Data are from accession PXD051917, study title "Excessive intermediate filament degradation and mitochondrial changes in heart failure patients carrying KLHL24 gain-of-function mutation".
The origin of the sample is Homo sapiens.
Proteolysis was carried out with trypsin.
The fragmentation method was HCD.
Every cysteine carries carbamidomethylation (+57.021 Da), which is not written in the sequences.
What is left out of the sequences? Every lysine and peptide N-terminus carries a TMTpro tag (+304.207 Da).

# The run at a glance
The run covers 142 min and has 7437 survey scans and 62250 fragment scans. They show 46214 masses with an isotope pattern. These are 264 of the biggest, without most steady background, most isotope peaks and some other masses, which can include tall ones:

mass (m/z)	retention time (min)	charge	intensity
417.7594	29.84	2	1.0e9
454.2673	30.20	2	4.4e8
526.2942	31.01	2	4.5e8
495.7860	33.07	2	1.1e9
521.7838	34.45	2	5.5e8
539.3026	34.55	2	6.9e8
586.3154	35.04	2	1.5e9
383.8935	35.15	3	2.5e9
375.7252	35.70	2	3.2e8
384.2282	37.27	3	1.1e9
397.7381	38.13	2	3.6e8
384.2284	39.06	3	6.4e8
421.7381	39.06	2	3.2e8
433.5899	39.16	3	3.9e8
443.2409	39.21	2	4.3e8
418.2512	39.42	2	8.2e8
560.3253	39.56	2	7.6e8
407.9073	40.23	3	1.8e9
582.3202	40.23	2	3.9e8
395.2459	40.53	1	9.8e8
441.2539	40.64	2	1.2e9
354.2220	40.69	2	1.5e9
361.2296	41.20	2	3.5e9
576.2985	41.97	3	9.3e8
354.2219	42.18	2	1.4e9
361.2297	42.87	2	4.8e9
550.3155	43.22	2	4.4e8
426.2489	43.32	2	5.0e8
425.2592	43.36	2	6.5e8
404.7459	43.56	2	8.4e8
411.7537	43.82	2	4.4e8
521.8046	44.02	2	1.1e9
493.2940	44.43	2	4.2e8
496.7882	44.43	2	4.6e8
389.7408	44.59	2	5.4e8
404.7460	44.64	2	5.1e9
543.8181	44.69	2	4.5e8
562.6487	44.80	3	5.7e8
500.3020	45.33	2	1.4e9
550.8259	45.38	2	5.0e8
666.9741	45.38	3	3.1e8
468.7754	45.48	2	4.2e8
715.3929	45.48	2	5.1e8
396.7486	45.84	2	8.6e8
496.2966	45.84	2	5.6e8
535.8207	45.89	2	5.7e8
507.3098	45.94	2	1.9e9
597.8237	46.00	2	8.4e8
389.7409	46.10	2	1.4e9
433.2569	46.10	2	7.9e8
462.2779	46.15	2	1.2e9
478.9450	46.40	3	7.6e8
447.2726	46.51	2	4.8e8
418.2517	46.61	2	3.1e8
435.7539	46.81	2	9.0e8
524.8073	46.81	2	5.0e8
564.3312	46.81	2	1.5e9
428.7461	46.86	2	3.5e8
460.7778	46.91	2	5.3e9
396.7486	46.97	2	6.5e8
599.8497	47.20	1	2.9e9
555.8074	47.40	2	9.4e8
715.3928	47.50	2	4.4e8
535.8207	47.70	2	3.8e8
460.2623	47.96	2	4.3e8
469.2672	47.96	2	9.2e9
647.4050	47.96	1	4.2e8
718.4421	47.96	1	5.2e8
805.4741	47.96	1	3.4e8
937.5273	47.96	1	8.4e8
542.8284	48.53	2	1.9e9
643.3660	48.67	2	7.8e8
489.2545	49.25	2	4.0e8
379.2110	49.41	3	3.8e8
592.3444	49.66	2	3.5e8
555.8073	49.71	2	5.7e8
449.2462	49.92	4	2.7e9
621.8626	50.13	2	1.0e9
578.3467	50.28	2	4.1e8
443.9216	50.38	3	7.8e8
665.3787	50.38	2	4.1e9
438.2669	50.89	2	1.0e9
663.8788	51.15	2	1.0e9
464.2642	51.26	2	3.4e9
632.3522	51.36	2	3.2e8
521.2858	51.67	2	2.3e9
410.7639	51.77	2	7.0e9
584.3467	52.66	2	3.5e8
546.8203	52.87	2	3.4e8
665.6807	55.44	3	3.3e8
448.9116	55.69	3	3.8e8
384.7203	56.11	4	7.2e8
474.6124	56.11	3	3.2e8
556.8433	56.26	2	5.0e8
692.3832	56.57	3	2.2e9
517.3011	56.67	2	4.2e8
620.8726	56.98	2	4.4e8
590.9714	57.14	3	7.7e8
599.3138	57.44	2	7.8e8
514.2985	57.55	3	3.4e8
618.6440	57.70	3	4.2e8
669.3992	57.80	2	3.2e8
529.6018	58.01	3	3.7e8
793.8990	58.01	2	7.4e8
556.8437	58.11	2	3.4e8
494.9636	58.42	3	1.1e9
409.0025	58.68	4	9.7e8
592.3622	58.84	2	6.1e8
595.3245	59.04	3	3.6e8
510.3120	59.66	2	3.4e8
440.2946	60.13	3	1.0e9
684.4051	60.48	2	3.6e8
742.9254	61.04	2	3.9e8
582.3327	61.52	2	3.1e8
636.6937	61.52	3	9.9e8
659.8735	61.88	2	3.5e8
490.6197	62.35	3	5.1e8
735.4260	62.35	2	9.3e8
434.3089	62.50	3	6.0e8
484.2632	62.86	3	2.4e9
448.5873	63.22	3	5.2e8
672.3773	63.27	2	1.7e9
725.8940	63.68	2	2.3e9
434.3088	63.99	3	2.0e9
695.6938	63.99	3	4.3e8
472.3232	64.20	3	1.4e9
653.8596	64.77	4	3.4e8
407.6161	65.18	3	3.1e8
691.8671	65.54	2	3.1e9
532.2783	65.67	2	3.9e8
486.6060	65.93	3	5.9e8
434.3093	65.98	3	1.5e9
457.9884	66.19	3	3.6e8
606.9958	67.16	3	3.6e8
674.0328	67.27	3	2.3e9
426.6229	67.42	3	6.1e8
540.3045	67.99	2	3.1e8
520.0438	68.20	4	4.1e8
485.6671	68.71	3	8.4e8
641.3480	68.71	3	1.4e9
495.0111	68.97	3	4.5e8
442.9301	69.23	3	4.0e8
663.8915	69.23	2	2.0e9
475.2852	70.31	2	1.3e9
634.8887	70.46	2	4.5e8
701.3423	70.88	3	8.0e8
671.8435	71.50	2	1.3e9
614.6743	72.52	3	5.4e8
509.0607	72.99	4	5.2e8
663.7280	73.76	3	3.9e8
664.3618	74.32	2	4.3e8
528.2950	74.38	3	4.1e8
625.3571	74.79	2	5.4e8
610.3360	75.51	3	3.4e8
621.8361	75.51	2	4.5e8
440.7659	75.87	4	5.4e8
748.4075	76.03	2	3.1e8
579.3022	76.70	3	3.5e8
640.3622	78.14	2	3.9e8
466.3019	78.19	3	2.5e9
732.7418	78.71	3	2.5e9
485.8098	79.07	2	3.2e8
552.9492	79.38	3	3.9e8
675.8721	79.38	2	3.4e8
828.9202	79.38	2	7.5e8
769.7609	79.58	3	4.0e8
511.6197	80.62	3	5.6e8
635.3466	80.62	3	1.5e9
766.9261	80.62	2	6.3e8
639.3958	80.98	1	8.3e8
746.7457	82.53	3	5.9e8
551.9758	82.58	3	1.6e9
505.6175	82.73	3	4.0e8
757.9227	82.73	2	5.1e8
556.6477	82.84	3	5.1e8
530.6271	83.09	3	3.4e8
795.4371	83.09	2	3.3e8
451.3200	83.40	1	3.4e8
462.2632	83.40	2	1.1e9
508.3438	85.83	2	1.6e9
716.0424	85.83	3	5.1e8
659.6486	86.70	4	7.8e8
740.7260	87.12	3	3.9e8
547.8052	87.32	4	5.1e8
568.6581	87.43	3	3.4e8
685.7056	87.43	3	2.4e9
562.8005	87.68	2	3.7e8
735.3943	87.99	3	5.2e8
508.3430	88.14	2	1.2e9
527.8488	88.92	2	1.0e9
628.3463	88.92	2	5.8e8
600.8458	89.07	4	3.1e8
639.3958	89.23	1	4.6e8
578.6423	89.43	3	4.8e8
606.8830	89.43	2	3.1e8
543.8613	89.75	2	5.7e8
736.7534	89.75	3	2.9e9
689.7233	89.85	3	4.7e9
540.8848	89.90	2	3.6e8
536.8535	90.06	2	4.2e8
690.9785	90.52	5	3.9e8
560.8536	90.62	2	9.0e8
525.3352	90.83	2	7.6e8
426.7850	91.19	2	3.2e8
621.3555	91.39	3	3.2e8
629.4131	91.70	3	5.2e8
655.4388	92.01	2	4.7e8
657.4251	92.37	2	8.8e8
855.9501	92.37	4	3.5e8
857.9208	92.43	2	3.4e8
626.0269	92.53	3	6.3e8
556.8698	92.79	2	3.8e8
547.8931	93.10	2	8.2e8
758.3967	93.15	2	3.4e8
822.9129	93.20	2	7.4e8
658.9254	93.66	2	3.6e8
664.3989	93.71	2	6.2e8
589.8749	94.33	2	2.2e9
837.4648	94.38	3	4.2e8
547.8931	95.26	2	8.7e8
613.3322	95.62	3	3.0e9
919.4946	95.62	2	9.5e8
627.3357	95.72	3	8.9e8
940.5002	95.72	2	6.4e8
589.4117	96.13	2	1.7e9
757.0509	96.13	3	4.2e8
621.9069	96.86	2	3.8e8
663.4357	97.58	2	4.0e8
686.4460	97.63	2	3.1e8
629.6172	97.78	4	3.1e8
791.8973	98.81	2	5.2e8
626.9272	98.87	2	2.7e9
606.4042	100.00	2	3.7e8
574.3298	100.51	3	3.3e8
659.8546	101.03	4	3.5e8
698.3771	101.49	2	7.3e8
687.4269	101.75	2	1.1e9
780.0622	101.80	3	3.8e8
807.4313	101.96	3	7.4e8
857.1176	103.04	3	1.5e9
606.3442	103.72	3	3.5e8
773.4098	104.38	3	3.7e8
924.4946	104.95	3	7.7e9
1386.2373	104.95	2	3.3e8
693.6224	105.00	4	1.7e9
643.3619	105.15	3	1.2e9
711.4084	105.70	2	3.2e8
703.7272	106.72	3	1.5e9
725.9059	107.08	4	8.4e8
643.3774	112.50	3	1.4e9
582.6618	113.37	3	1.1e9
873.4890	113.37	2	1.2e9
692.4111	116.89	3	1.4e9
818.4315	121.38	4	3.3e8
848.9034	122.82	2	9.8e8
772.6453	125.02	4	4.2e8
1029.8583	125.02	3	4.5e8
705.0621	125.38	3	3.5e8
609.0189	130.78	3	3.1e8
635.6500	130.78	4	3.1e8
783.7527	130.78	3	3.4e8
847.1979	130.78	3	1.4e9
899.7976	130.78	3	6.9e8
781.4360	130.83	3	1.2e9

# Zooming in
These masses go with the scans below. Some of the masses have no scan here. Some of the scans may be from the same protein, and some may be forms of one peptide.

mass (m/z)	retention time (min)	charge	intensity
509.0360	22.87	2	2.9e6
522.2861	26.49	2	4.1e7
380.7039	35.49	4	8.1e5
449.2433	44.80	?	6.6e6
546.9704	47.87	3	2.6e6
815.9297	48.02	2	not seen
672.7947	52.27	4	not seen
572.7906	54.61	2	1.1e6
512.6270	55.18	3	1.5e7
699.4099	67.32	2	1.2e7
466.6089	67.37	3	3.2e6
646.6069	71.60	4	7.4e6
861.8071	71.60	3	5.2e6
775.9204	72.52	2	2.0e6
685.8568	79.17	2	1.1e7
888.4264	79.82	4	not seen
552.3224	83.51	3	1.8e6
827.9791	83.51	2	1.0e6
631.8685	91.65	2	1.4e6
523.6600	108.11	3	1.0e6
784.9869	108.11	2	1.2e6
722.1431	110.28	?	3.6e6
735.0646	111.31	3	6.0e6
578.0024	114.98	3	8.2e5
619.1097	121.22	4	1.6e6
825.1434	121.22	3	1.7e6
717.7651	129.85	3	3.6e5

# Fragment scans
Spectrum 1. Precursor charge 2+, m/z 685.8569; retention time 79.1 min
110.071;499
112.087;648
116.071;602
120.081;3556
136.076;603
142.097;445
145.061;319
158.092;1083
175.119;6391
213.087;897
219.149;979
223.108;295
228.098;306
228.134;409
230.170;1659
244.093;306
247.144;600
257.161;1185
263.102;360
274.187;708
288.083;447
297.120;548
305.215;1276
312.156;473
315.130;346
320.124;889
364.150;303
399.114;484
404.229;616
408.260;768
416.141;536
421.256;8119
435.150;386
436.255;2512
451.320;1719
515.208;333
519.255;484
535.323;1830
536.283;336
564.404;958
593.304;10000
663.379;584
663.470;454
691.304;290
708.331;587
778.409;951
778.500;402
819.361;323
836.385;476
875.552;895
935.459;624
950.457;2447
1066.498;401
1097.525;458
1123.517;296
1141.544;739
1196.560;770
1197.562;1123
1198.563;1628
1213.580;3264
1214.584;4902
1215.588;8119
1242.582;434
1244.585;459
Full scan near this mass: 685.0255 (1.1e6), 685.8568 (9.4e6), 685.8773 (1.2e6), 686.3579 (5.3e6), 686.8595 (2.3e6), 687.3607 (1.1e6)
Ion assignments: 175.119 (y1 +R) | 274.187 (y2 +V) | 421.256 (y3 +F) | 536.283 (y4 +D) | 593.304 (y5 +G) | 708.331 (y6 +D) | 836.385 (y7 +Q) | 935.459 (y8 +V) | 436.255 (b1 +M) | 535.323 (b2 +V) | 663.379 (b3 +Q) | 778.409 (b4 +D) | 950.457 (b6 +GD) | 1097.525 (b7 +F) | 158.092 (y1-NH3) | 257.161 (y2-NH3) | 404.229 (y3-NH3) | 519.255 (y4-NH3) | 691.304 (y6-NH3) | 819.361 (y7-NH3) | 408.260 (a1) | 219.149 (internal FV-CO) | 228.134 (internal VQ) | 244.093 (internal QD) | 247.144 (internal FV) | 263.102 (internal DF) | 288.083 (internal DGD) | 320.124 (internal GDF) | 416.141 (internal QDGD) | 435.150 (internal DGDF) | 112.087 (immonium R-NH3) | 120.081 (immonium F) | 305.215 (cleaved tag)
Rank 1: MVQDGDFVR
Confidence in the match: 0.99

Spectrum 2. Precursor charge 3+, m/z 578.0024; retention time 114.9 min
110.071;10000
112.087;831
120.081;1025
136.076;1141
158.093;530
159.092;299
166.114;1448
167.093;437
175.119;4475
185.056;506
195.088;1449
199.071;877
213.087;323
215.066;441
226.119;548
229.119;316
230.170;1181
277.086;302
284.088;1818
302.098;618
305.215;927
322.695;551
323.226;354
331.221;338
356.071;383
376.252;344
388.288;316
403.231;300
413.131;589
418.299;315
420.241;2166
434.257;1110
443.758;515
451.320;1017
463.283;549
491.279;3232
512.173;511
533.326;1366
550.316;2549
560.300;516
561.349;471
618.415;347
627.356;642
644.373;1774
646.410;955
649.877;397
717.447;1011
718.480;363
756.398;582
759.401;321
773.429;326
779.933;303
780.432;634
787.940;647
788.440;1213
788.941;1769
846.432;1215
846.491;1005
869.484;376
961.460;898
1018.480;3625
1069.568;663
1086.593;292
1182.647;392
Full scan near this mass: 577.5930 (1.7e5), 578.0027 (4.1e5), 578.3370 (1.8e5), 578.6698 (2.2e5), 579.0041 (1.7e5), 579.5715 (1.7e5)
Ion assignments: 175.119 (y1 +R) | 331.221 (y2 +R) | 166.114 (y2++) | 322.695 (y5++ +ALE) | 773.429 (y6 +E) | 443.758 (y7++ +L) | 1086.593 (y9 +AE) | 649.877 (y11++ +VL) | 434.257 (b1 +E) | 533.326 (b2 +V) | 646.410 (b3 +L) | 717.447 (b4 +A) | 846.491 (b5 +E) | 158.093 (y1-NH3) | 627.356 (y5-NH3) | 756.398 (y6-NH3) | 869.484 (y7-NH3) | 1069.568 (y9-NH3) | 1182.647 (y10-NH3) | 618.415 (a3) | 112.087 (immonium R-NH3) | 305.215 (cleaved tag)
Rank 1: EVLAELEALERR
Confidence in the match: 0.99

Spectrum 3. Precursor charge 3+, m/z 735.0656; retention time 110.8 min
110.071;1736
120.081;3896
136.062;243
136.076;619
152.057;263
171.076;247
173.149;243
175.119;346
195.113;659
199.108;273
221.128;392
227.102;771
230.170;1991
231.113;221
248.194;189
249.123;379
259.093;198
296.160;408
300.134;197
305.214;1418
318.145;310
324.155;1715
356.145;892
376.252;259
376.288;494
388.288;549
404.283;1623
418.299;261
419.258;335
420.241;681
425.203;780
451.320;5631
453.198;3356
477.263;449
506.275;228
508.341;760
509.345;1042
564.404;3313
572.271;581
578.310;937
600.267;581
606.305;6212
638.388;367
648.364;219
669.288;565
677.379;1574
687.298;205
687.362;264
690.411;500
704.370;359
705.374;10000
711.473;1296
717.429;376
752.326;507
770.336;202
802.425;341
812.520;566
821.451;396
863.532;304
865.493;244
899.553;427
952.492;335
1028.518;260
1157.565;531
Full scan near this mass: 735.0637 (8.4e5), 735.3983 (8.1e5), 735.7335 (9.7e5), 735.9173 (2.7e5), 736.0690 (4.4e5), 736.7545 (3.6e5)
Ion assignments: 451.320 (y1 +K) | 564.404 (y2 +I) | 711.473 (y3 +F) | 812.520 (y4 +T) | 899.553 (y5 +S) | 420.241 (b1 +D) | 477.263 (b2 +G) | 606.305 (b3 +E) | 705.374 (b4 +V) | 802.425 (b5 +P) | 1028.518 (b7 +PE) | 1157.565 (b8 +E) | 687.362 (b4-H2O) | 578.310 (a3) | 677.379 (a4) | 195.113 (internal PP) | 199.108 (internal PE-CO) | 221.128 (internal TF-CO) | 227.102 (internal PE) | 231.113 (internal TF-H2O) | 249.123 (internal TF) | 259.093 (internal EE) | 324.155 (internal PPE) | 356.145 (internal PEE) | 453.198 (internal PPEE) | 600.267 (internal PPEEF) | 687.298 (internal PPEEFS) | 120.081 (immonium F) | 305.214 (cleaved tag)
Rank 1: DGEVPPEEFSTFIK
Confidence in the match: 0.99

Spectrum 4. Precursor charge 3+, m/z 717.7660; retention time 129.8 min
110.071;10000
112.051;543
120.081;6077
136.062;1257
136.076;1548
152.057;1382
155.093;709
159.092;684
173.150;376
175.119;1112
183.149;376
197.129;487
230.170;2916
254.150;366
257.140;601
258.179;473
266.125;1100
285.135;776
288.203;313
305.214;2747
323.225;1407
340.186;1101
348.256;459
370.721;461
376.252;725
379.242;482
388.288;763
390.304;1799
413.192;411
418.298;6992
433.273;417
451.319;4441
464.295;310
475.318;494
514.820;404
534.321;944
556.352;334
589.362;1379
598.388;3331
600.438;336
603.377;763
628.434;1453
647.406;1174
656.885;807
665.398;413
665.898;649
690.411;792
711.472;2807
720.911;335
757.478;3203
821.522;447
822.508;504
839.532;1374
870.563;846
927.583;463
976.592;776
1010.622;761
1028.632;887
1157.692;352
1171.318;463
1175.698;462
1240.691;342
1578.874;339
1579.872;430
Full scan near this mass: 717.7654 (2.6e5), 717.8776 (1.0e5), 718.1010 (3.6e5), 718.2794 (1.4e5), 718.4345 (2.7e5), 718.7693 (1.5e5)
Ion assignments: 451.319 (y1 +K) | 598.388 (y2 +F) | 711.472 (y3 +L) | 839.532 (y4 +Q) | 976.592 (y5 +H) | 418.298 (b1 +L) | 628.434 (b3 +PL) | 757.478 (b4 +E) | 870.563 (b5 +L) | 927.583 (b6 +G) | 1028.632 (b7 +T) | 1175.698 (b8 +F) | 656.885 (b9++ +H) | 720.911 (b10++ +Q) | 821.522 (y4-H2O) | 822.508 (y4-NH3) | 1010.622 (b7-H2O) | 1157.692 (b8-H2O) | 390.304 (a1) | 600.438 (a3) | 257.140 (internal FH-CO) | 266.125 (internal HQ) | 285.135 (internal FH) | 340.186 (internal PLE) | 413.192 (internal FHQ) | 110.071 (immonium H) | 120.081 (immonium F) | 305.214 (cleaved tag)
Rank 1: LPLELGTFHQLFK
Confidence in the match: 0.99

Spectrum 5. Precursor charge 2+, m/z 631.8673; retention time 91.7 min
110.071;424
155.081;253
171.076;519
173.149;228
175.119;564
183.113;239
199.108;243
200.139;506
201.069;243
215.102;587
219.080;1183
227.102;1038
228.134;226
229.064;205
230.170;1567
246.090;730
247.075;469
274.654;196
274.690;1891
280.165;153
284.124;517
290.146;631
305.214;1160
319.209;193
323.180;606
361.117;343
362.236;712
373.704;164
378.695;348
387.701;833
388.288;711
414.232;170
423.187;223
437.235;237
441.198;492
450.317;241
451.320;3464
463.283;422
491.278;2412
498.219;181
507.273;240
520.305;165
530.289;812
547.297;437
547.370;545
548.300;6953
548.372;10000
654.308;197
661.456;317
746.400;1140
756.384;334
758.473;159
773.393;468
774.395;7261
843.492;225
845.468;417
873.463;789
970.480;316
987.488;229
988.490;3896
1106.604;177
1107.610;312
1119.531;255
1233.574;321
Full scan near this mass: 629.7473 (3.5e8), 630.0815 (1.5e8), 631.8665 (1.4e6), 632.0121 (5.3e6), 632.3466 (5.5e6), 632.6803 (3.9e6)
Ion assignments: no ion series assigned
Rank 1: unassigned
Some peaks fit a peptide that may have been co-isolated: GEGPEVDMNLPK (3+), giving 451.320 (y1) | 491.278 (b2) | 548.300 (b3) | 548.372 (y2) | 661.456 (y3) | 774.395 (b5) | 873.463 (b6) | 988.490 (b7) | 1119.531 (b8) | 1233.574 (b9)

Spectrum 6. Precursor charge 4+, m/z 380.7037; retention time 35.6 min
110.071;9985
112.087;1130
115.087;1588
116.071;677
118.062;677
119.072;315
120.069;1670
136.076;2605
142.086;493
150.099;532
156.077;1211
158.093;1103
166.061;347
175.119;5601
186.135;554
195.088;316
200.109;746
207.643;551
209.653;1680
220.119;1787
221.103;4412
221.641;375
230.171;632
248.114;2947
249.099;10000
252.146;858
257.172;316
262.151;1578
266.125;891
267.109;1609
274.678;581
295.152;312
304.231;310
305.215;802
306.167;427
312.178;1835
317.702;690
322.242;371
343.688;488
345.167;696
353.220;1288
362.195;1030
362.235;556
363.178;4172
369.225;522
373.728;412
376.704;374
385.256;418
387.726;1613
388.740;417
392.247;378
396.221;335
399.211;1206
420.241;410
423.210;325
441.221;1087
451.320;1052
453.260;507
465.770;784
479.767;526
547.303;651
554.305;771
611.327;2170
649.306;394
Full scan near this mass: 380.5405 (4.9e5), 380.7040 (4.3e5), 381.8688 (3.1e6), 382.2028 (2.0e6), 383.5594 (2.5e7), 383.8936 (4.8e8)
Ion assignments: 175.119 (y1 +R) | 262.151 (y2 +S) | 399.211 (y3 +H) | 200.109 (y3++) | 649.306 (y5 +SY) | 392.247 (b1 +S) | 274.678 (b2++ +R) | 387.726 (b4++ +PE) | 479.767 (b6++ +PS) | 158.093 (y1-NH3) | 110.071 (immonium H) | 112.087 (immonium R-NH3) | 136.076 (immonium Y) | 305.215 (cleaved tag)
Rank 1: SRPEPSYHSR
Confidence in the match: 0.99

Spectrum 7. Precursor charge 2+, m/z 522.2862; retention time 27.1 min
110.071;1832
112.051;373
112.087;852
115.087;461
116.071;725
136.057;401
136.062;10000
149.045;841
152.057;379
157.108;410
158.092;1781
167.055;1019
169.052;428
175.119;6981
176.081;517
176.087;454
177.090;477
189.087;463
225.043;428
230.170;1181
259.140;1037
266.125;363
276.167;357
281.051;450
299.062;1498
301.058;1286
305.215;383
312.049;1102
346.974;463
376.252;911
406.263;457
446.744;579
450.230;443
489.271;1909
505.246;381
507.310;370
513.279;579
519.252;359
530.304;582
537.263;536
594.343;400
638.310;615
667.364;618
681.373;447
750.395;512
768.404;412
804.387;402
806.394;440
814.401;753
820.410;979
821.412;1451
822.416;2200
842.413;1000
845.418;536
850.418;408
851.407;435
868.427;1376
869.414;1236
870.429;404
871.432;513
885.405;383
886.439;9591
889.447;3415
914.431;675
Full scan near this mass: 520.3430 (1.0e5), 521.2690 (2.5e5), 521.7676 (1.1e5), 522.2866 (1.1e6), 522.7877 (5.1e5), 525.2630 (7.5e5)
Ion assignments: 175.119 (y1 +R) | 276.167 (y2 +T) | 450.230 (y4 +SS) | 537.263 (y5 +S) | 638.310 (y6 +T) | 406.263 (b1 +T) | 507.310 (b2 +T) | 594.343 (b3 +S) | 681.373 (b4 +S) | 768.404 (b5 +S) | 157.108 (y1-H2O) | 158.092 (y1-NH3) | 259.140 (y2-NH3) | 519.252 (y5-H2O) | 750.395 (b5-H2O) | 513.279 (precursor-H2O++) | 112.087 (immonium R-NH3) | 305.215 (cleaved tag)
Rank 1: TTSSSTR
Confidence in the match: 0.99

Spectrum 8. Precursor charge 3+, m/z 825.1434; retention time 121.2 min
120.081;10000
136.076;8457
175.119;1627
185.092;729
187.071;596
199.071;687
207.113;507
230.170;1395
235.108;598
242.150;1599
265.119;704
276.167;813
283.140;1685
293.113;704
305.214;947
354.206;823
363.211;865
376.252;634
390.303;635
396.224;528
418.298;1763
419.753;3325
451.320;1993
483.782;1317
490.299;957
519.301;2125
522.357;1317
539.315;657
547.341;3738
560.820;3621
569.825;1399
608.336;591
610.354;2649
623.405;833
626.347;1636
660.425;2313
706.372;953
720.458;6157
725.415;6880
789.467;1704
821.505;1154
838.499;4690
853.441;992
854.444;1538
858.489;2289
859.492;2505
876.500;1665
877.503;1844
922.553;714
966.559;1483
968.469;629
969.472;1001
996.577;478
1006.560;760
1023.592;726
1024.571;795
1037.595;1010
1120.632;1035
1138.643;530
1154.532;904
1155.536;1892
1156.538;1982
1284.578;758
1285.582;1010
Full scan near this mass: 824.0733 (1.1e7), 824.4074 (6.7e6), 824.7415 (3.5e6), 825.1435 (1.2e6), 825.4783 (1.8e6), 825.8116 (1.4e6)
Ion assignments: 451.320 (y1 +K) | 522.357 (y2 +A) | 623.405 (y3 +T) | 720.458 (y4 +P) | 821.505 (y5 +T) | 922.553 (y6 +T) | 1023.592 (y7 +T) | 376.252 (b1 +A) | 539.315 (b2 +Y) | 626.347 (b3 +S) | 725.415 (b4 +V) | 838.499 (b5 +L) | 966.559 (b6 +Q) | 1037.595 (b7 +A) | 1138.643 (b8 +T) | 608.336 (b3-H2O) | 1120.632 (b8-H2O) | 242.150 (internal VAA) | 136.076 (immonium Y) | 305.214 (cleaved tag)
Rank 1: AYSVLQATVAAATTTPTAK
Confidence in the match: 0.99
Another precursor seems to contribute: IEIESFYEGEDFSETLTR (3+), giving 175.119 (y1) | 276.167 (y2) | 490.299 (y4) | 547.341 (b2) | 660.425 (b3) | 706.372 (y6) | 789.467 (b4) | 853.441 (y7) | 876.500 (b5) | 968.469 (y8) | 1154.532 (y10)

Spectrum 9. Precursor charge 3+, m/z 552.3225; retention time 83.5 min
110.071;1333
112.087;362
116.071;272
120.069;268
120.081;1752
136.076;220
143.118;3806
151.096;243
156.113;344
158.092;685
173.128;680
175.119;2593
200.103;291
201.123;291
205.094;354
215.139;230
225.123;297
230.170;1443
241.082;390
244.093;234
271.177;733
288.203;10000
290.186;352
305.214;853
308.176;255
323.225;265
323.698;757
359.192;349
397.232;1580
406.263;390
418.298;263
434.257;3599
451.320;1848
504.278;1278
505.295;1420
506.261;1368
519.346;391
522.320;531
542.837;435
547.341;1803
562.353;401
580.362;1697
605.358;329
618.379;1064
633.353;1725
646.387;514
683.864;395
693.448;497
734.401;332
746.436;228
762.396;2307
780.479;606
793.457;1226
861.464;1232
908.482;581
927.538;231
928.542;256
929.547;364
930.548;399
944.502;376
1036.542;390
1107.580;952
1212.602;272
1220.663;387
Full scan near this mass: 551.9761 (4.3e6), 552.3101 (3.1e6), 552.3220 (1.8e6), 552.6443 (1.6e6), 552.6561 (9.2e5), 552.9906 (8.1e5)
Ion assignments: 451.320 (y1 +K) | 580.362 (y2 +E) | 693.448 (y3 +L) | 780.479 (y4 +S) | 434.257 (b1 +E) | 505.295 (b2 +A) | 633.353 (b3 +Q) | 762.396 (b4 +E) | 562.353 (y2-H2O) | 944.502 (b6-H2O) | 406.263 (a1) | 605.358 (a3) | 734.401 (a4) | 305.214 (cleaved tag)
Rank 1: EAQELSLEK
Confidence in the match: 0.99

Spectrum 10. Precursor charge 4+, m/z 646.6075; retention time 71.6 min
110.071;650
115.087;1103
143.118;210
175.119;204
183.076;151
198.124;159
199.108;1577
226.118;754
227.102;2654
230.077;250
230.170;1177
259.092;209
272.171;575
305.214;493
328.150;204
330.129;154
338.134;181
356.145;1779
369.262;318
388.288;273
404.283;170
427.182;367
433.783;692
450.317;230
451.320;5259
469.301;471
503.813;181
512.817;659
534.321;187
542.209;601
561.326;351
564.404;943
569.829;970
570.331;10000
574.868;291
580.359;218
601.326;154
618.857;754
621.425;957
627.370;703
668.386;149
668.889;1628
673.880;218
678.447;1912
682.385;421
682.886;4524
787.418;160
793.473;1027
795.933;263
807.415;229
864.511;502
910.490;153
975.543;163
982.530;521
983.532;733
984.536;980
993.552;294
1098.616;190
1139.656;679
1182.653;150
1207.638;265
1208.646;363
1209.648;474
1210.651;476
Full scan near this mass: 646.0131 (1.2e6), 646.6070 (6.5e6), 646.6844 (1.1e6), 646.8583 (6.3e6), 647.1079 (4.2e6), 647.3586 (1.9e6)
Ion assignments: 451.320 (y1 +K) | 564.404 (y2 +L) | 621.425 (y3 +G) | 678.447 (y4 +G) | 793.473 (y5 +D) | 864.511 (y6 +A) | 993.552 (y7 +E) | 369.262 (b1++ +K) | 433.783 (b2++ +E) | 469.301 (b3++ +A) | 512.817 (b4++ +S) | 1139.656 (b5 +D) | 570.331 (b5++) | 618.857 (b6++ +P) | 682.886 (b7++ +Q) | 795.933 (b9++ +PE) | 975.543 (y7-H2O) | 601.326 (y9-H2O++) | 503.813 (b4-H2O++) | 561.326 (b5-H2O++) | 673.880 (b7-H2O++) | 787.418 (b9-NH3++) | 198.124 (internal PQ-CO) | 199.108 (internal PE-CO) | 226.118 (internal PQ) | 227.102 (internal PE) | 230.077 (internal DGG) | 259.092 (internal EE) | 330.129 (internal EEA) | 338.134 (internal PEE-H2O) | 356.145 (internal PEE) | 427.182 (internal PEEA) | 542.209 (internal PEEAD) | 305.214 (cleaved tag)
Rank 1: KEASDPQPEEADGGLK
Confidence in the match: 0.99

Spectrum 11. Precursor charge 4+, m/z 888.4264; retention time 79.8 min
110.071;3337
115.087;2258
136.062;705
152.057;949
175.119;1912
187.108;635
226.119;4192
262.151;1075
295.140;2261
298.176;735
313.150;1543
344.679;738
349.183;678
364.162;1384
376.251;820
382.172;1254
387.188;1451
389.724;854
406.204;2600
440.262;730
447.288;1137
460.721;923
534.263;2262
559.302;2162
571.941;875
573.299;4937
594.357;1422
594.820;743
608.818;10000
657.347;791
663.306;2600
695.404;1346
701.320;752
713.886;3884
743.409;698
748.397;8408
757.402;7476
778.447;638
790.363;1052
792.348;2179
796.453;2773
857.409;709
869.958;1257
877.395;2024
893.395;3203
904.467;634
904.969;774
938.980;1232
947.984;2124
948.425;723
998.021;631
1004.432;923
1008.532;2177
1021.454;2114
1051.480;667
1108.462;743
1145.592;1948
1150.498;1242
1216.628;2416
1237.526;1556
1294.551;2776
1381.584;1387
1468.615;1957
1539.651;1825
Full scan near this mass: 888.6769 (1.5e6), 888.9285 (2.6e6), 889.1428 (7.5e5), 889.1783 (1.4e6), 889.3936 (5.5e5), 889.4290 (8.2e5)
Ion assignments: 175.119 (y1 +R) | 262.151 (y2 +S) | 349.183 (y3 +S) | 406.204 (y4 +G) | 534.263 (y5 +Q) | 663.306 (y6 +E) | 792.348 (y7 +E) | 893.395 (y8 +T) | 1021.454 (y9 +Q) | 1150.498 (y10 +E) | 1237.526 (y11 +S) | 1294.551 (y12 +G) | 1381.584 (y13 +S) | 1468.615 (y14 +S) | 1539.651 (y15 +A) | 376.251 (b1 +A) | 447.288 (b2 +A) | 594.357 (b3 +F) | 695.404 (b4 +T) | 796.453 (b5 +T) | 1008.532 (b7 +PD) | 1145.592 (b8 +H) | 573.299 (b8++) | 1216.628 (b9 +A) | 608.818 (b9++) | 657.347 (b10++ +P) | 713.886 (b11++ +L) | 757.402 (b12++ +S) | 869.958 (b14++ +PQ) | 1004.432 (y9-NH3) | 778.447 (b5-H2O) | 748.397 (b12-H2O++) | 904.467 (b15-H2O++) | 904.969 (b15-NH3++) | 947.984 (b16-H2O++) | 187.108 (internal SV) | 226.119 (internal PQ) | 295.140 (internal SPQ-H2O) | 298.176 (internal PLS) | 313.150 (internal SPQ) | 110.071 (immonium H)
Rank 1: AAFTTPDHAPLSPQSSVASSGSEQTEEQGSSR
Confidence in the match: 0.99

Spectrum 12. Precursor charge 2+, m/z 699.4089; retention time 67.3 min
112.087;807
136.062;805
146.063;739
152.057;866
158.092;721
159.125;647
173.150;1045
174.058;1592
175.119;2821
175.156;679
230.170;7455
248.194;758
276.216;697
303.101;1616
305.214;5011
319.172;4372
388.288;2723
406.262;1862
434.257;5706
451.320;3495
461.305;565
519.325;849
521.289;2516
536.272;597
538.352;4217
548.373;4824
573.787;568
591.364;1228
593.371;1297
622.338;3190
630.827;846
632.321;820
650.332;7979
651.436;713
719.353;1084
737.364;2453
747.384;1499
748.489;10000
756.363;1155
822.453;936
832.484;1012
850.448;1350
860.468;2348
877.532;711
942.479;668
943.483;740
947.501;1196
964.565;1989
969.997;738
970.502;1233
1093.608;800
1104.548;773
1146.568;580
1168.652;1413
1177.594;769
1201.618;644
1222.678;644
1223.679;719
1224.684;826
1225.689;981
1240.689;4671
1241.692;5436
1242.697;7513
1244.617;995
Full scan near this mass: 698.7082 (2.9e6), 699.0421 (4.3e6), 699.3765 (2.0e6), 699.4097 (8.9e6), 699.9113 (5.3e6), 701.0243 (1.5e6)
Ion assignments: 451.320 (y1 +K) | 538.352 (y2 +S) | 651.436 (y3 +L) | 748.489 (y4 +P) | 877.532 (y5 +E) | 964.565 (y6 +S) | 434.257 (b1 +E) | 521.289 (b2 +S) | 650.332 (b3 +E) | 747.384 (b4 +P) | 860.468 (b5 +L) | 947.501 (b6 +S) | 632.321 (b3-H2O) | 406.262 (a1) | 622.338 (a3) | 305.214 (cleaved tag)
Rank 1: ESEPLSK
Confidence in the match: 0.99

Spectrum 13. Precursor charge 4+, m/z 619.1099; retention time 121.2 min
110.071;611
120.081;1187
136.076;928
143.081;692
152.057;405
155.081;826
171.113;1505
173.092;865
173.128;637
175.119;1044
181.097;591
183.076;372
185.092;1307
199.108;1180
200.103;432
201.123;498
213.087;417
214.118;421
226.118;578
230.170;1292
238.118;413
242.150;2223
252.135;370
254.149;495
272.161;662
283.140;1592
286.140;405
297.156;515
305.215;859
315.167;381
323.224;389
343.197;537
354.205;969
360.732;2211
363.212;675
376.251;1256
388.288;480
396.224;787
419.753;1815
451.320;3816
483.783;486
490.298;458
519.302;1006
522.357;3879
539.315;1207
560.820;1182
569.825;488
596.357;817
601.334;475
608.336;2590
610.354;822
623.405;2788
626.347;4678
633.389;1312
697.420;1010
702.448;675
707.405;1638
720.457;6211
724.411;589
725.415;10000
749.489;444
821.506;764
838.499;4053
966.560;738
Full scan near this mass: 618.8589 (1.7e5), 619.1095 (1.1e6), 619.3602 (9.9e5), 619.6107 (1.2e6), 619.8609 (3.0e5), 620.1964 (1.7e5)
The same neutral mass as scan 8, in a different charge state and at about the same time. The peaks in common include that scan's b4, b5, b6, y1, y2, y3, y4 and y5.
Ion assignments: 451.320 (y1 +K) | 522.357 (y2 +A) | 623.405 (y3 +T) | 720.457 (y4 +P) | 360.732 (y4++) | 821.506 (y5 +T) | 376.251 (b1 +A) | 539.315 (b2 +Y) | 626.347 (b3 +S) | 725.415 (b4 +V) | 838.499 (b5 +L) | 966.560 (b6 +Q) | 702.448 (y4-H2O) | 608.336 (b3-H2O) | 707.405 (b4-H2O) | 697.420 (a4) | 143.081 (internal AA) | 155.081 (internal AT-H2O) | 171.113 (internal VA) | 173.092 (internal AT) | 173.128 (internal TV-CO) | 181.097 (internal TP-H2O) | 199.108 (internal TP) | 200.103 (internal QA) | 201.123 (internal TV) | 214.118 (internal AAA) | 242.150 (internal LQ) | 254.149 (internal ATV-H2O) | 272.161 (internal ATV) | 315.167 (internal AAAT) | 343.197 (internal ATVA) | 136.076 (immonium Y) | 305.215 (cleaved tag)
Rank 1: AYSVLQATVAAATTTPTAK
Confidence in the match: 0.99

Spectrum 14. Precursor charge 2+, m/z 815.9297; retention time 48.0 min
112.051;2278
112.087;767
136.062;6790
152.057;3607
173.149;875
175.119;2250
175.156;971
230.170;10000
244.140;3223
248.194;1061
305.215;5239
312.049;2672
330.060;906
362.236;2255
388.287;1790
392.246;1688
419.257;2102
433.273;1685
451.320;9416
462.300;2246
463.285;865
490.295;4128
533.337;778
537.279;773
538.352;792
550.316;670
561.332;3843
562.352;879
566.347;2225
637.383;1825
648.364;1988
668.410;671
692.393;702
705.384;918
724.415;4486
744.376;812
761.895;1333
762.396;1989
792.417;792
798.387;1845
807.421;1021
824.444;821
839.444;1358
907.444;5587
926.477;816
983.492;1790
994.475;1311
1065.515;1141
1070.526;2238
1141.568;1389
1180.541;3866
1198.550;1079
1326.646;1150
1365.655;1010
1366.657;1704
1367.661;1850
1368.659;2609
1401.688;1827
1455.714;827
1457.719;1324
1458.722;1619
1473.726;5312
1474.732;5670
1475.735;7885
Ion assignments: 451.320 (y1 +K) | 566.347 (y2 +D) | 637.383 (y3 +A) | 724.415 (y4 +S) | 839.444 (y5 +D) | 926.477 (y6 +S) | 983.492 (y7 +G) | 1070.526 (y8 +S) | 1141.568 (y9 +A) | 362.236 (b1 +G) | 419.257 (b2 +G) | 490.295 (b3 +A) | 561.332 (b4 +A) | 648.364 (b5 +S) | 705.384 (b6 +G) | 792.417 (b7 +S) | 907.444 (b8 +D) | 994.475 (b9 +S) | 1065.515 (b10 +A) | 1180.541 (b11 +D) | 462.300 (a3) | 533.337 (a4) | 807.421 (precursor-NH3++) | 305.215 (cleaved tag)
Rank 1: GGAASGSDSADK
Confidence in the match: 0.99

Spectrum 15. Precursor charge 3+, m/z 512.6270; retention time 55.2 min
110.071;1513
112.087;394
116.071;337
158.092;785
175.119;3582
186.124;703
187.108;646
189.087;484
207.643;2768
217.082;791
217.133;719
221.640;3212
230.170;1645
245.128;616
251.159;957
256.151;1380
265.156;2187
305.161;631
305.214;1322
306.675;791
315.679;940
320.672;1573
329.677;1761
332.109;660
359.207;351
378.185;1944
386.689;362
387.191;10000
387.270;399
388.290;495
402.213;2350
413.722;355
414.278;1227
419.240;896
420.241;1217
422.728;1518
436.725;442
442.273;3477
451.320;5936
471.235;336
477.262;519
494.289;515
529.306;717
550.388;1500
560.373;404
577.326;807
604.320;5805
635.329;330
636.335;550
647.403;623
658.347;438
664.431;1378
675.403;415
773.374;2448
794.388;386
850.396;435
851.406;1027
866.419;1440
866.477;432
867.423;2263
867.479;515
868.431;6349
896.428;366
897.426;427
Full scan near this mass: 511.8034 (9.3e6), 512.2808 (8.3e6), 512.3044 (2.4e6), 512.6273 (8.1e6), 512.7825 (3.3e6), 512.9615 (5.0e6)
Ion assignments: 451.320 (y1 +K) | 550.388 (y2 +V) | 664.431 (y3 +N) | 442.273 (b1 +H) | 221.640 (b1++) | 529.306 (b2 +S) | 265.156 (b2++) | 658.347 (b3 +E) | 329.677 (b3++) | 773.374 (b4 +D) | 387.191 (b4++) | 436.725 (b5++ +V) | 647.403 (y3-NH3) | 256.151 (b2-H2O++) | 320.672 (b3-H2O++) | 378.185 (b4-H2O++) | 414.278 (a1) | 189.087 (internal SE-CO) | 217.082 (internal SE) | 332.109 (internal SED) | 110.071 (immonium H) | 305.214 (cleaved tag)
Rank 1: HSEDVNVK
Confidence in the match: 0.99

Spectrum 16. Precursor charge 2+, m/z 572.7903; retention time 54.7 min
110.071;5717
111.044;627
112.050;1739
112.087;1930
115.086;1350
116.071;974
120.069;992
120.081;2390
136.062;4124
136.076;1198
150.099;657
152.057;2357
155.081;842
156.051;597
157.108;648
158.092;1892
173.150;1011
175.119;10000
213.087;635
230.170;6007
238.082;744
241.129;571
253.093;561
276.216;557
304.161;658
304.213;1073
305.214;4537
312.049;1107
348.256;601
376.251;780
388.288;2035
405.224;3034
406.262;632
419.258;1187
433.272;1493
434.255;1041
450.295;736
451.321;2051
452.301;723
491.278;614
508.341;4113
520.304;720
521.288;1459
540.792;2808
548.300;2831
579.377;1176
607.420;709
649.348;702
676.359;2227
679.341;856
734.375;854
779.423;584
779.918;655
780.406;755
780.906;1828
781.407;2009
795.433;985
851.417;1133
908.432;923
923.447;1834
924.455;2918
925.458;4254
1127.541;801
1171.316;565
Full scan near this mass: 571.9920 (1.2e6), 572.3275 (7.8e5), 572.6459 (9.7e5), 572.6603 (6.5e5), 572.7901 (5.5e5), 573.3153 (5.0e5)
Ion assignments: 175.119 (y1 +R) | 376.251 (b1 +A) | 433.272 (b2 +G) | 676.359 (b5 +AGD) | 157.108 (y1-H2O) | 158.092 (y1-NH3) | 405.224 (y3-CH4SO) | 348.256 (a1) | 540.792 (precursor-CH4SO++) | 112.087 (immonium R-NH3) | 120.081 (immonium F) | 305.214 (cleaved tag)
Rank 1: AGAGDFM[+15.9949]R
Confidence in the match: 0.98

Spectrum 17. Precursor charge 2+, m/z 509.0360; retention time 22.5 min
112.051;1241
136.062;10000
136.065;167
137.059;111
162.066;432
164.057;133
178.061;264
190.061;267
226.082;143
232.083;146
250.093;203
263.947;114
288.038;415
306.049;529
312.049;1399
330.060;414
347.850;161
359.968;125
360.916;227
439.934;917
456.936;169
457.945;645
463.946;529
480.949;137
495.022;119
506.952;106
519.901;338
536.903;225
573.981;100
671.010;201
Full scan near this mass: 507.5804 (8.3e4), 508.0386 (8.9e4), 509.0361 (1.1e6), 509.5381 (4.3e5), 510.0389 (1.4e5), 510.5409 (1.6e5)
Ion assignments: no ion series assigned
Rank 1: no peptide assigned

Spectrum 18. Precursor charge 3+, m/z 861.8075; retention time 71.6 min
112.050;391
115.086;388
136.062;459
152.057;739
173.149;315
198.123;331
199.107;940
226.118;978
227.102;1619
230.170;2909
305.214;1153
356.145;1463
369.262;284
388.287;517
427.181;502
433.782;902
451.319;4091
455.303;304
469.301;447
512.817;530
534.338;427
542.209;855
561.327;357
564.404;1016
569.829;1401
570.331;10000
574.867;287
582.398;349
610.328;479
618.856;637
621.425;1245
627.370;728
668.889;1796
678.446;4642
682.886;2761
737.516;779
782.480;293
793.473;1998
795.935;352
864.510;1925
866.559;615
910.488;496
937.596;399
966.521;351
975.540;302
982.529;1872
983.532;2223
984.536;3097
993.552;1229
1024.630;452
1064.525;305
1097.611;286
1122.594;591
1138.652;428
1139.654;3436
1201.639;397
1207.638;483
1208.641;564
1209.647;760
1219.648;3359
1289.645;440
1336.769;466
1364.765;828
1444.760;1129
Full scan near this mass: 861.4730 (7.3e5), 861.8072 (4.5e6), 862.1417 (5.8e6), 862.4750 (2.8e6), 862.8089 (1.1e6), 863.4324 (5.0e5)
The same neutral mass as scan 10, in a different charge state and at about the same time. The peaks in common include that scan's b9++, y1, y2, y3, y4, y5, y6 and y7.
Ion assignments: 451.319 (y1 +K) | 564.404 (y2 +L) | 621.425 (y3 +G) | 678.446 (y4 +G) | 793.473 (y5 +D) | 864.510 (y6 +A) | 993.552 (y7 +E) | 1122.594 (y8 +E) | 1219.648 (y9 +P) | 610.328 (y9++) | 1444.760 (y11 +PQ) | 737.516 (b1 +K) | 369.262 (b1++) | 866.559 (b2 +E) | 433.782 (b2++) | 937.596 (b3 +A) | 469.301 (b3++) | 1024.630 (b4 +S) | 512.817 (b4++) | 1139.654 (b5 +D) | 570.331 (b5++) | 618.856 (b6++ +P) | 1364.765 (b7 +Q) | 682.886 (b7++) | 795.935 (b9++ +PE) | 975.540 (y7-H2O) | 1201.639 (y9-H2O) | 561.327 (b5-H2O++) | 1336.769 (a7) | 198.123 (internal PQ-CO) | 199.107 (internal PE-CO) | 226.118 (internal PQ) | 227.102 (internal PE) | 356.145 (internal PEE) | 427.181 (internal PEEA) | 542.209 (internal PEEAD) | 305.214 (cleaved tag)
Rank 1: KEASDPQPEEADGGLK
Confidence in the match: 0.99

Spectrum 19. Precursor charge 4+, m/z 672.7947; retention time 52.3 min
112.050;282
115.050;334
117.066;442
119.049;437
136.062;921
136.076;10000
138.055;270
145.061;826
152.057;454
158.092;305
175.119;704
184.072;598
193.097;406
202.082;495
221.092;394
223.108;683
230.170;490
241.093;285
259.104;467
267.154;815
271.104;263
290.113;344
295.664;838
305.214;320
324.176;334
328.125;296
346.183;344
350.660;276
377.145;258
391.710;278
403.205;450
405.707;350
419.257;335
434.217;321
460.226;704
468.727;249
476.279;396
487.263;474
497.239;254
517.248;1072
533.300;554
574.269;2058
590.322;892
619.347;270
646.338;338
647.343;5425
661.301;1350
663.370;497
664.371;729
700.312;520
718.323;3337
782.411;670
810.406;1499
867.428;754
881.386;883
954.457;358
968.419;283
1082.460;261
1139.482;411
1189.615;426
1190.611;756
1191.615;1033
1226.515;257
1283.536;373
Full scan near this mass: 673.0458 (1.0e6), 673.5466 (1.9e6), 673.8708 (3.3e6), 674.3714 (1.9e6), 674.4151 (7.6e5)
Ion assignments: 175.119 (y1 +R) | 346.183 (y4 +GGG) | 403.205 (y5 +G) | 460.226 (y6 +G) | 517.248 (y7 +G) | 574.269 (y8 +G) | 661.301 (y9 +S) | 718.323 (y10 +G) | 881.386 (y11 +Y) | 968.419 (y12 +S) | 1082.460 (y14 +GG) | 1139.482 (y15 +G) | 1226.515 (y16 +S) | 1283.536 (y17 +G) | 419.257 (b2 +GG) | 476.279 (b3 +G) | 533.300 (b4 +G) | 590.322 (b5 +G) | 647.343 (b6 +G) | 810.406 (b7 +Y) | 867.428 (b8 +G) | 954.457 (b9 +S) | 158.092 (y1-NH3) | 700.312 (y10-H2O) | 350.660 (y10-H2O++) | 619.347 (a6) | 782.411 (a7) | 115.050 (internal GG) | 117.066 (internal GS-CO) | 145.061 (internal GS) | 184.072 (internal GSG-H2O) | 193.097 (internal GY-CO) | 202.082 (internal GSG) | 221.092 (internal GY) | 259.104 (internal GSGG) | 136.076 (immonium Y) | 305.214 (cleaved tag)
Rank 1: GGGGGGYGSGGSSYGSGGGSYGSGGGGGGGR
Confidence in the match: 0.99

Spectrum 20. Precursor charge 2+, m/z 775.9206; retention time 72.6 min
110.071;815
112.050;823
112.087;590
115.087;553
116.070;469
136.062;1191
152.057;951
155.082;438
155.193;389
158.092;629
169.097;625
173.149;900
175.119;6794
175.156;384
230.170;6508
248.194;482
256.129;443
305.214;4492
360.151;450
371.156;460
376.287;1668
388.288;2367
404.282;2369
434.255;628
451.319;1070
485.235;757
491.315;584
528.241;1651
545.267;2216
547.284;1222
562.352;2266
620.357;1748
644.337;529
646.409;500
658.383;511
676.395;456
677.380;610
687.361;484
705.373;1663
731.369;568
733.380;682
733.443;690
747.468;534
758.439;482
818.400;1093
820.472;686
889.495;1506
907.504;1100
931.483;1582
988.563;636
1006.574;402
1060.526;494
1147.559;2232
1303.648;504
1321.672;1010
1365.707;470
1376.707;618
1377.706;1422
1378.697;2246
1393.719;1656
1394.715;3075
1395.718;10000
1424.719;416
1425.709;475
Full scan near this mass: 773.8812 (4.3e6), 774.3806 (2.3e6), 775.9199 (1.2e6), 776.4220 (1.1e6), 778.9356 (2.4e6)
Ion assignments: 175.119 (y1 +R) | 545.267 (y5) | 644.337 (y6 +V) | 731.369 (y7 +S) | 818.400 (y8 +S) | 931.483 (y9 +I) | 1060.526 (y10 +E) | 1147.559 (y11 +S) | 404.282 (b1 +V) | 491.315 (b2 +S) | 620.357 (b3 +E) | 733.443 (b4 +I) | 820.472 (b5 +S) | 907.504 (b6 +S) | 1006.574 (b7 +V) | 158.092 (y1-NH3) | 360.151 (y3-NH3) | 528.241 (y5-NH3) | 889.495 (b6-H2O) | 988.563 (b7-H2O) | 376.287 (a1) | 256.129 (internal PAS) | 371.156 (internal PASD) | 112.087 (immonium R-NH3) | 305.214 (cleaved tag)
Rank 1: VSEISSVPASDR
Confidence in the match: 0.99

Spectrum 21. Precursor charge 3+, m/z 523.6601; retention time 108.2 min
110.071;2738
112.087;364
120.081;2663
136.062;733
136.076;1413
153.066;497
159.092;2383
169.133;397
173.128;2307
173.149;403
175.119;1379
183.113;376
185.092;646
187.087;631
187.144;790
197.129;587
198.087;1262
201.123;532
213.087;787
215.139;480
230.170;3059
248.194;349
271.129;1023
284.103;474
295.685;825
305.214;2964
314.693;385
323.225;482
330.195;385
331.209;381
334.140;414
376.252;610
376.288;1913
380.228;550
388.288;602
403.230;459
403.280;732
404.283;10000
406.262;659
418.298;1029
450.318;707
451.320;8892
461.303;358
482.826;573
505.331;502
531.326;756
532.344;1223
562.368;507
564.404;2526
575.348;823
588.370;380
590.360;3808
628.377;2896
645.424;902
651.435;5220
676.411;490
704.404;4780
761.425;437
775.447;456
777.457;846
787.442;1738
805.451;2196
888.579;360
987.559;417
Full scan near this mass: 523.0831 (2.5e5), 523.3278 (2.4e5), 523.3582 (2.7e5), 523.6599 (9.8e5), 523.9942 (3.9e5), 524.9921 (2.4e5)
Ion assignments: 451.320 (y1 +K) | 564.404 (y2 +I) | 651.435 (y3 +S) | 404.283 (b1 +V) | 590.360 (b2 +W) | 704.404 (b3 +N) | 805.451 (b4 +T) | 787.442 (b4-H2O) | 987.559 (b6-H2O) | 376.288 (a1) | 562.368 (a2) | 676.411 (a3) | 777.457 (a4) | 173.128 (internal LS-CO) | 183.113 (internal LS-H2O) | 187.144 (internal TL-CO) | 197.129 (internal TL-H2O) | 201.123 (internal LS) | 215.139 (internal TL) | 159.092 (immonium W) | 305.214 (cleaved tag)
Rank 1: VWNTLSIK
Confidence in the match: 0.99

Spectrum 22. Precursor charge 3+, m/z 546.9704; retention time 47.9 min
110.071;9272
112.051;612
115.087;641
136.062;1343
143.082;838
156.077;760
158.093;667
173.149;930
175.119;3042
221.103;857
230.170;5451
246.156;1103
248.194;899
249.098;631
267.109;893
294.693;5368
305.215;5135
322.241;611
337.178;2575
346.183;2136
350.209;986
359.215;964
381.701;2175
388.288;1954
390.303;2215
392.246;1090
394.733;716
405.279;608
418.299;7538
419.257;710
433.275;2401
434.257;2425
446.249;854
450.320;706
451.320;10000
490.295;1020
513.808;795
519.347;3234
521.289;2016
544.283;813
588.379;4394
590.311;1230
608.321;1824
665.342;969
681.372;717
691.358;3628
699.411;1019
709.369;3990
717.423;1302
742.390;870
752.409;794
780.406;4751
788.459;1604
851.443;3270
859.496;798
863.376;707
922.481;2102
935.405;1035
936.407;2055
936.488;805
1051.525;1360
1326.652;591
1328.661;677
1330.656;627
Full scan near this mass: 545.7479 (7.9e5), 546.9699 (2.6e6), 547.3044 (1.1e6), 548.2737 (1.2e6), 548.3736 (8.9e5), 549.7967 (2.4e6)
Ion assignments: 451.320 (y1 +K) | 588.379 (y2 +H) | 294.693 (y2++) | 717.423 (y3 +E) | 359.215 (y3++) | 788.459 (y4 +A) | 394.733 (y4++) | 859.496 (y5 +A) | 392.246 (b1 +S) | 521.289 (b2 +E) | 608.321 (b3 +S) | 709.369 (b4 +T) | 780.406 (b5 +A) | 851.443 (b6 +A) | 922.481 (b7 +A) | 1051.525 (b8 +E) | 699.411 (y3-H2O) | 350.209 (y3-H2O++) | 590.311 (b3-H2O) | 691.358 (b4-H2O) | 681.372 (a4) | 752.409 (a5) | 115.087 (internal AA-CO) | 143.082 (internal AA) | 249.098 (internal EH-H2O) | 267.109 (internal EH) | 110.071 (immonium H) | 305.215 (cleaved tag)
Rank 1: SESTAAAEHK
Confidence in the match: 0.99

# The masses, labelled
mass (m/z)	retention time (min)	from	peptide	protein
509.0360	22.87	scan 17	unknown	-
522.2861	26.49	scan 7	TTSSSTR	KRT1 (or a close relative)
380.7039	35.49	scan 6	SRPEPSYHSR	SAMD4B
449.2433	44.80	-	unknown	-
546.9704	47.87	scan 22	SESTAAAEHK	PCK2
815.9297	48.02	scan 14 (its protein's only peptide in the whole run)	GGAASGSDSADK	PIN4 (rests on one peptide)
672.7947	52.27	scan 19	GGGGGGYGSGGSSYGSGGGSYGSGGGGGGGR	KRT1 (or a close relative)
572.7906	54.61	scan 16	AGAGDFM[+15.9949]R	FKBP10
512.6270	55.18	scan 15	HSEDVNVK	SLC16A7
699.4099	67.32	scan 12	ESEPLSK	SLC16A7
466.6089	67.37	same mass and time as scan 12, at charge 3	ESEPLSK	SLC16A7
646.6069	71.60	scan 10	KEASDPQPEEADGGLK	CAPZA1
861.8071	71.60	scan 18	KEASDPQPEEADGGLK	CAPZA1
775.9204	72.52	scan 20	VSEISSVPASDR	SACS
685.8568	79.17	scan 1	MVQDGDFVR	FKBP10
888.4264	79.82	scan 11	AAFTTPDHAPLSPQSSVASSGSEQTEEQGSSR	SAMD4B
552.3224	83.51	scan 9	EAQELSLEK	TRABD
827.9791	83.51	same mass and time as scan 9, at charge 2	EAQELSLEK	TRABD
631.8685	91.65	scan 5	unknown	-
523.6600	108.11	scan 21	VWNTLSIK	GEMIN5
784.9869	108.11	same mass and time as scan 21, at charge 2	VWNTLSIK	GEMIN5
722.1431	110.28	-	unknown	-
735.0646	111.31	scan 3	DGEVPPEEFSTFIK	FKBP10
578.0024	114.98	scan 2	EVLAELEALERR	PCK2
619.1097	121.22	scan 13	AYSVLQATVAAATTTPTAK	SAMD4B
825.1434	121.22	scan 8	AYSVLQATVAAATTTPTAK	SAMD4B
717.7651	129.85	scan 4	LPLELGTFHQLFK	SACS

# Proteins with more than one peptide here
- Scans 1, 3 and 16: 3 peptides of Peptidyl-prolyl cis-trans isomerase FKBP10 (FKBP10, Q96AY3). These scans cover residues 170-178, 283-290 and 514-527 of its 582 residues.
- Scans 2 and 22: 2 peptides of Phosphoenolpyruvate carboxykinase [GTP], mitochondrial (PCK2, Q16822). These scans cover residues 480-489 and 625-636 of its 640 residues.
- Scans 4 and 20: 2 peptides of Sacsin (SACS, Q9NZJ4). These scans cover residues 2710-2721 and 3828-3840 of its 4579 residues.
- Scans 6, 8, 11 and 13: 3 peptides of Protein Smaug homolog 2 (SAMD4B, Q5PRF9). These scans cover residues 160-169, 260-291 and 393-411 of its 694 residues.
- Scans 7 and 19: 2 peptides of Keratin, type II cytoskeletal 1 (KRT1, P04264). These scans cover residues 31-37 and 519-549 of its 644 residues. 1 of the peptides could also come from a close relative.
- Scans 12 and 15: 2 peptides of Monocarboxylate transporter 2 (SLC16A7, O60669). These scans cover residues 447-453 and 456-463 of its 478 residues.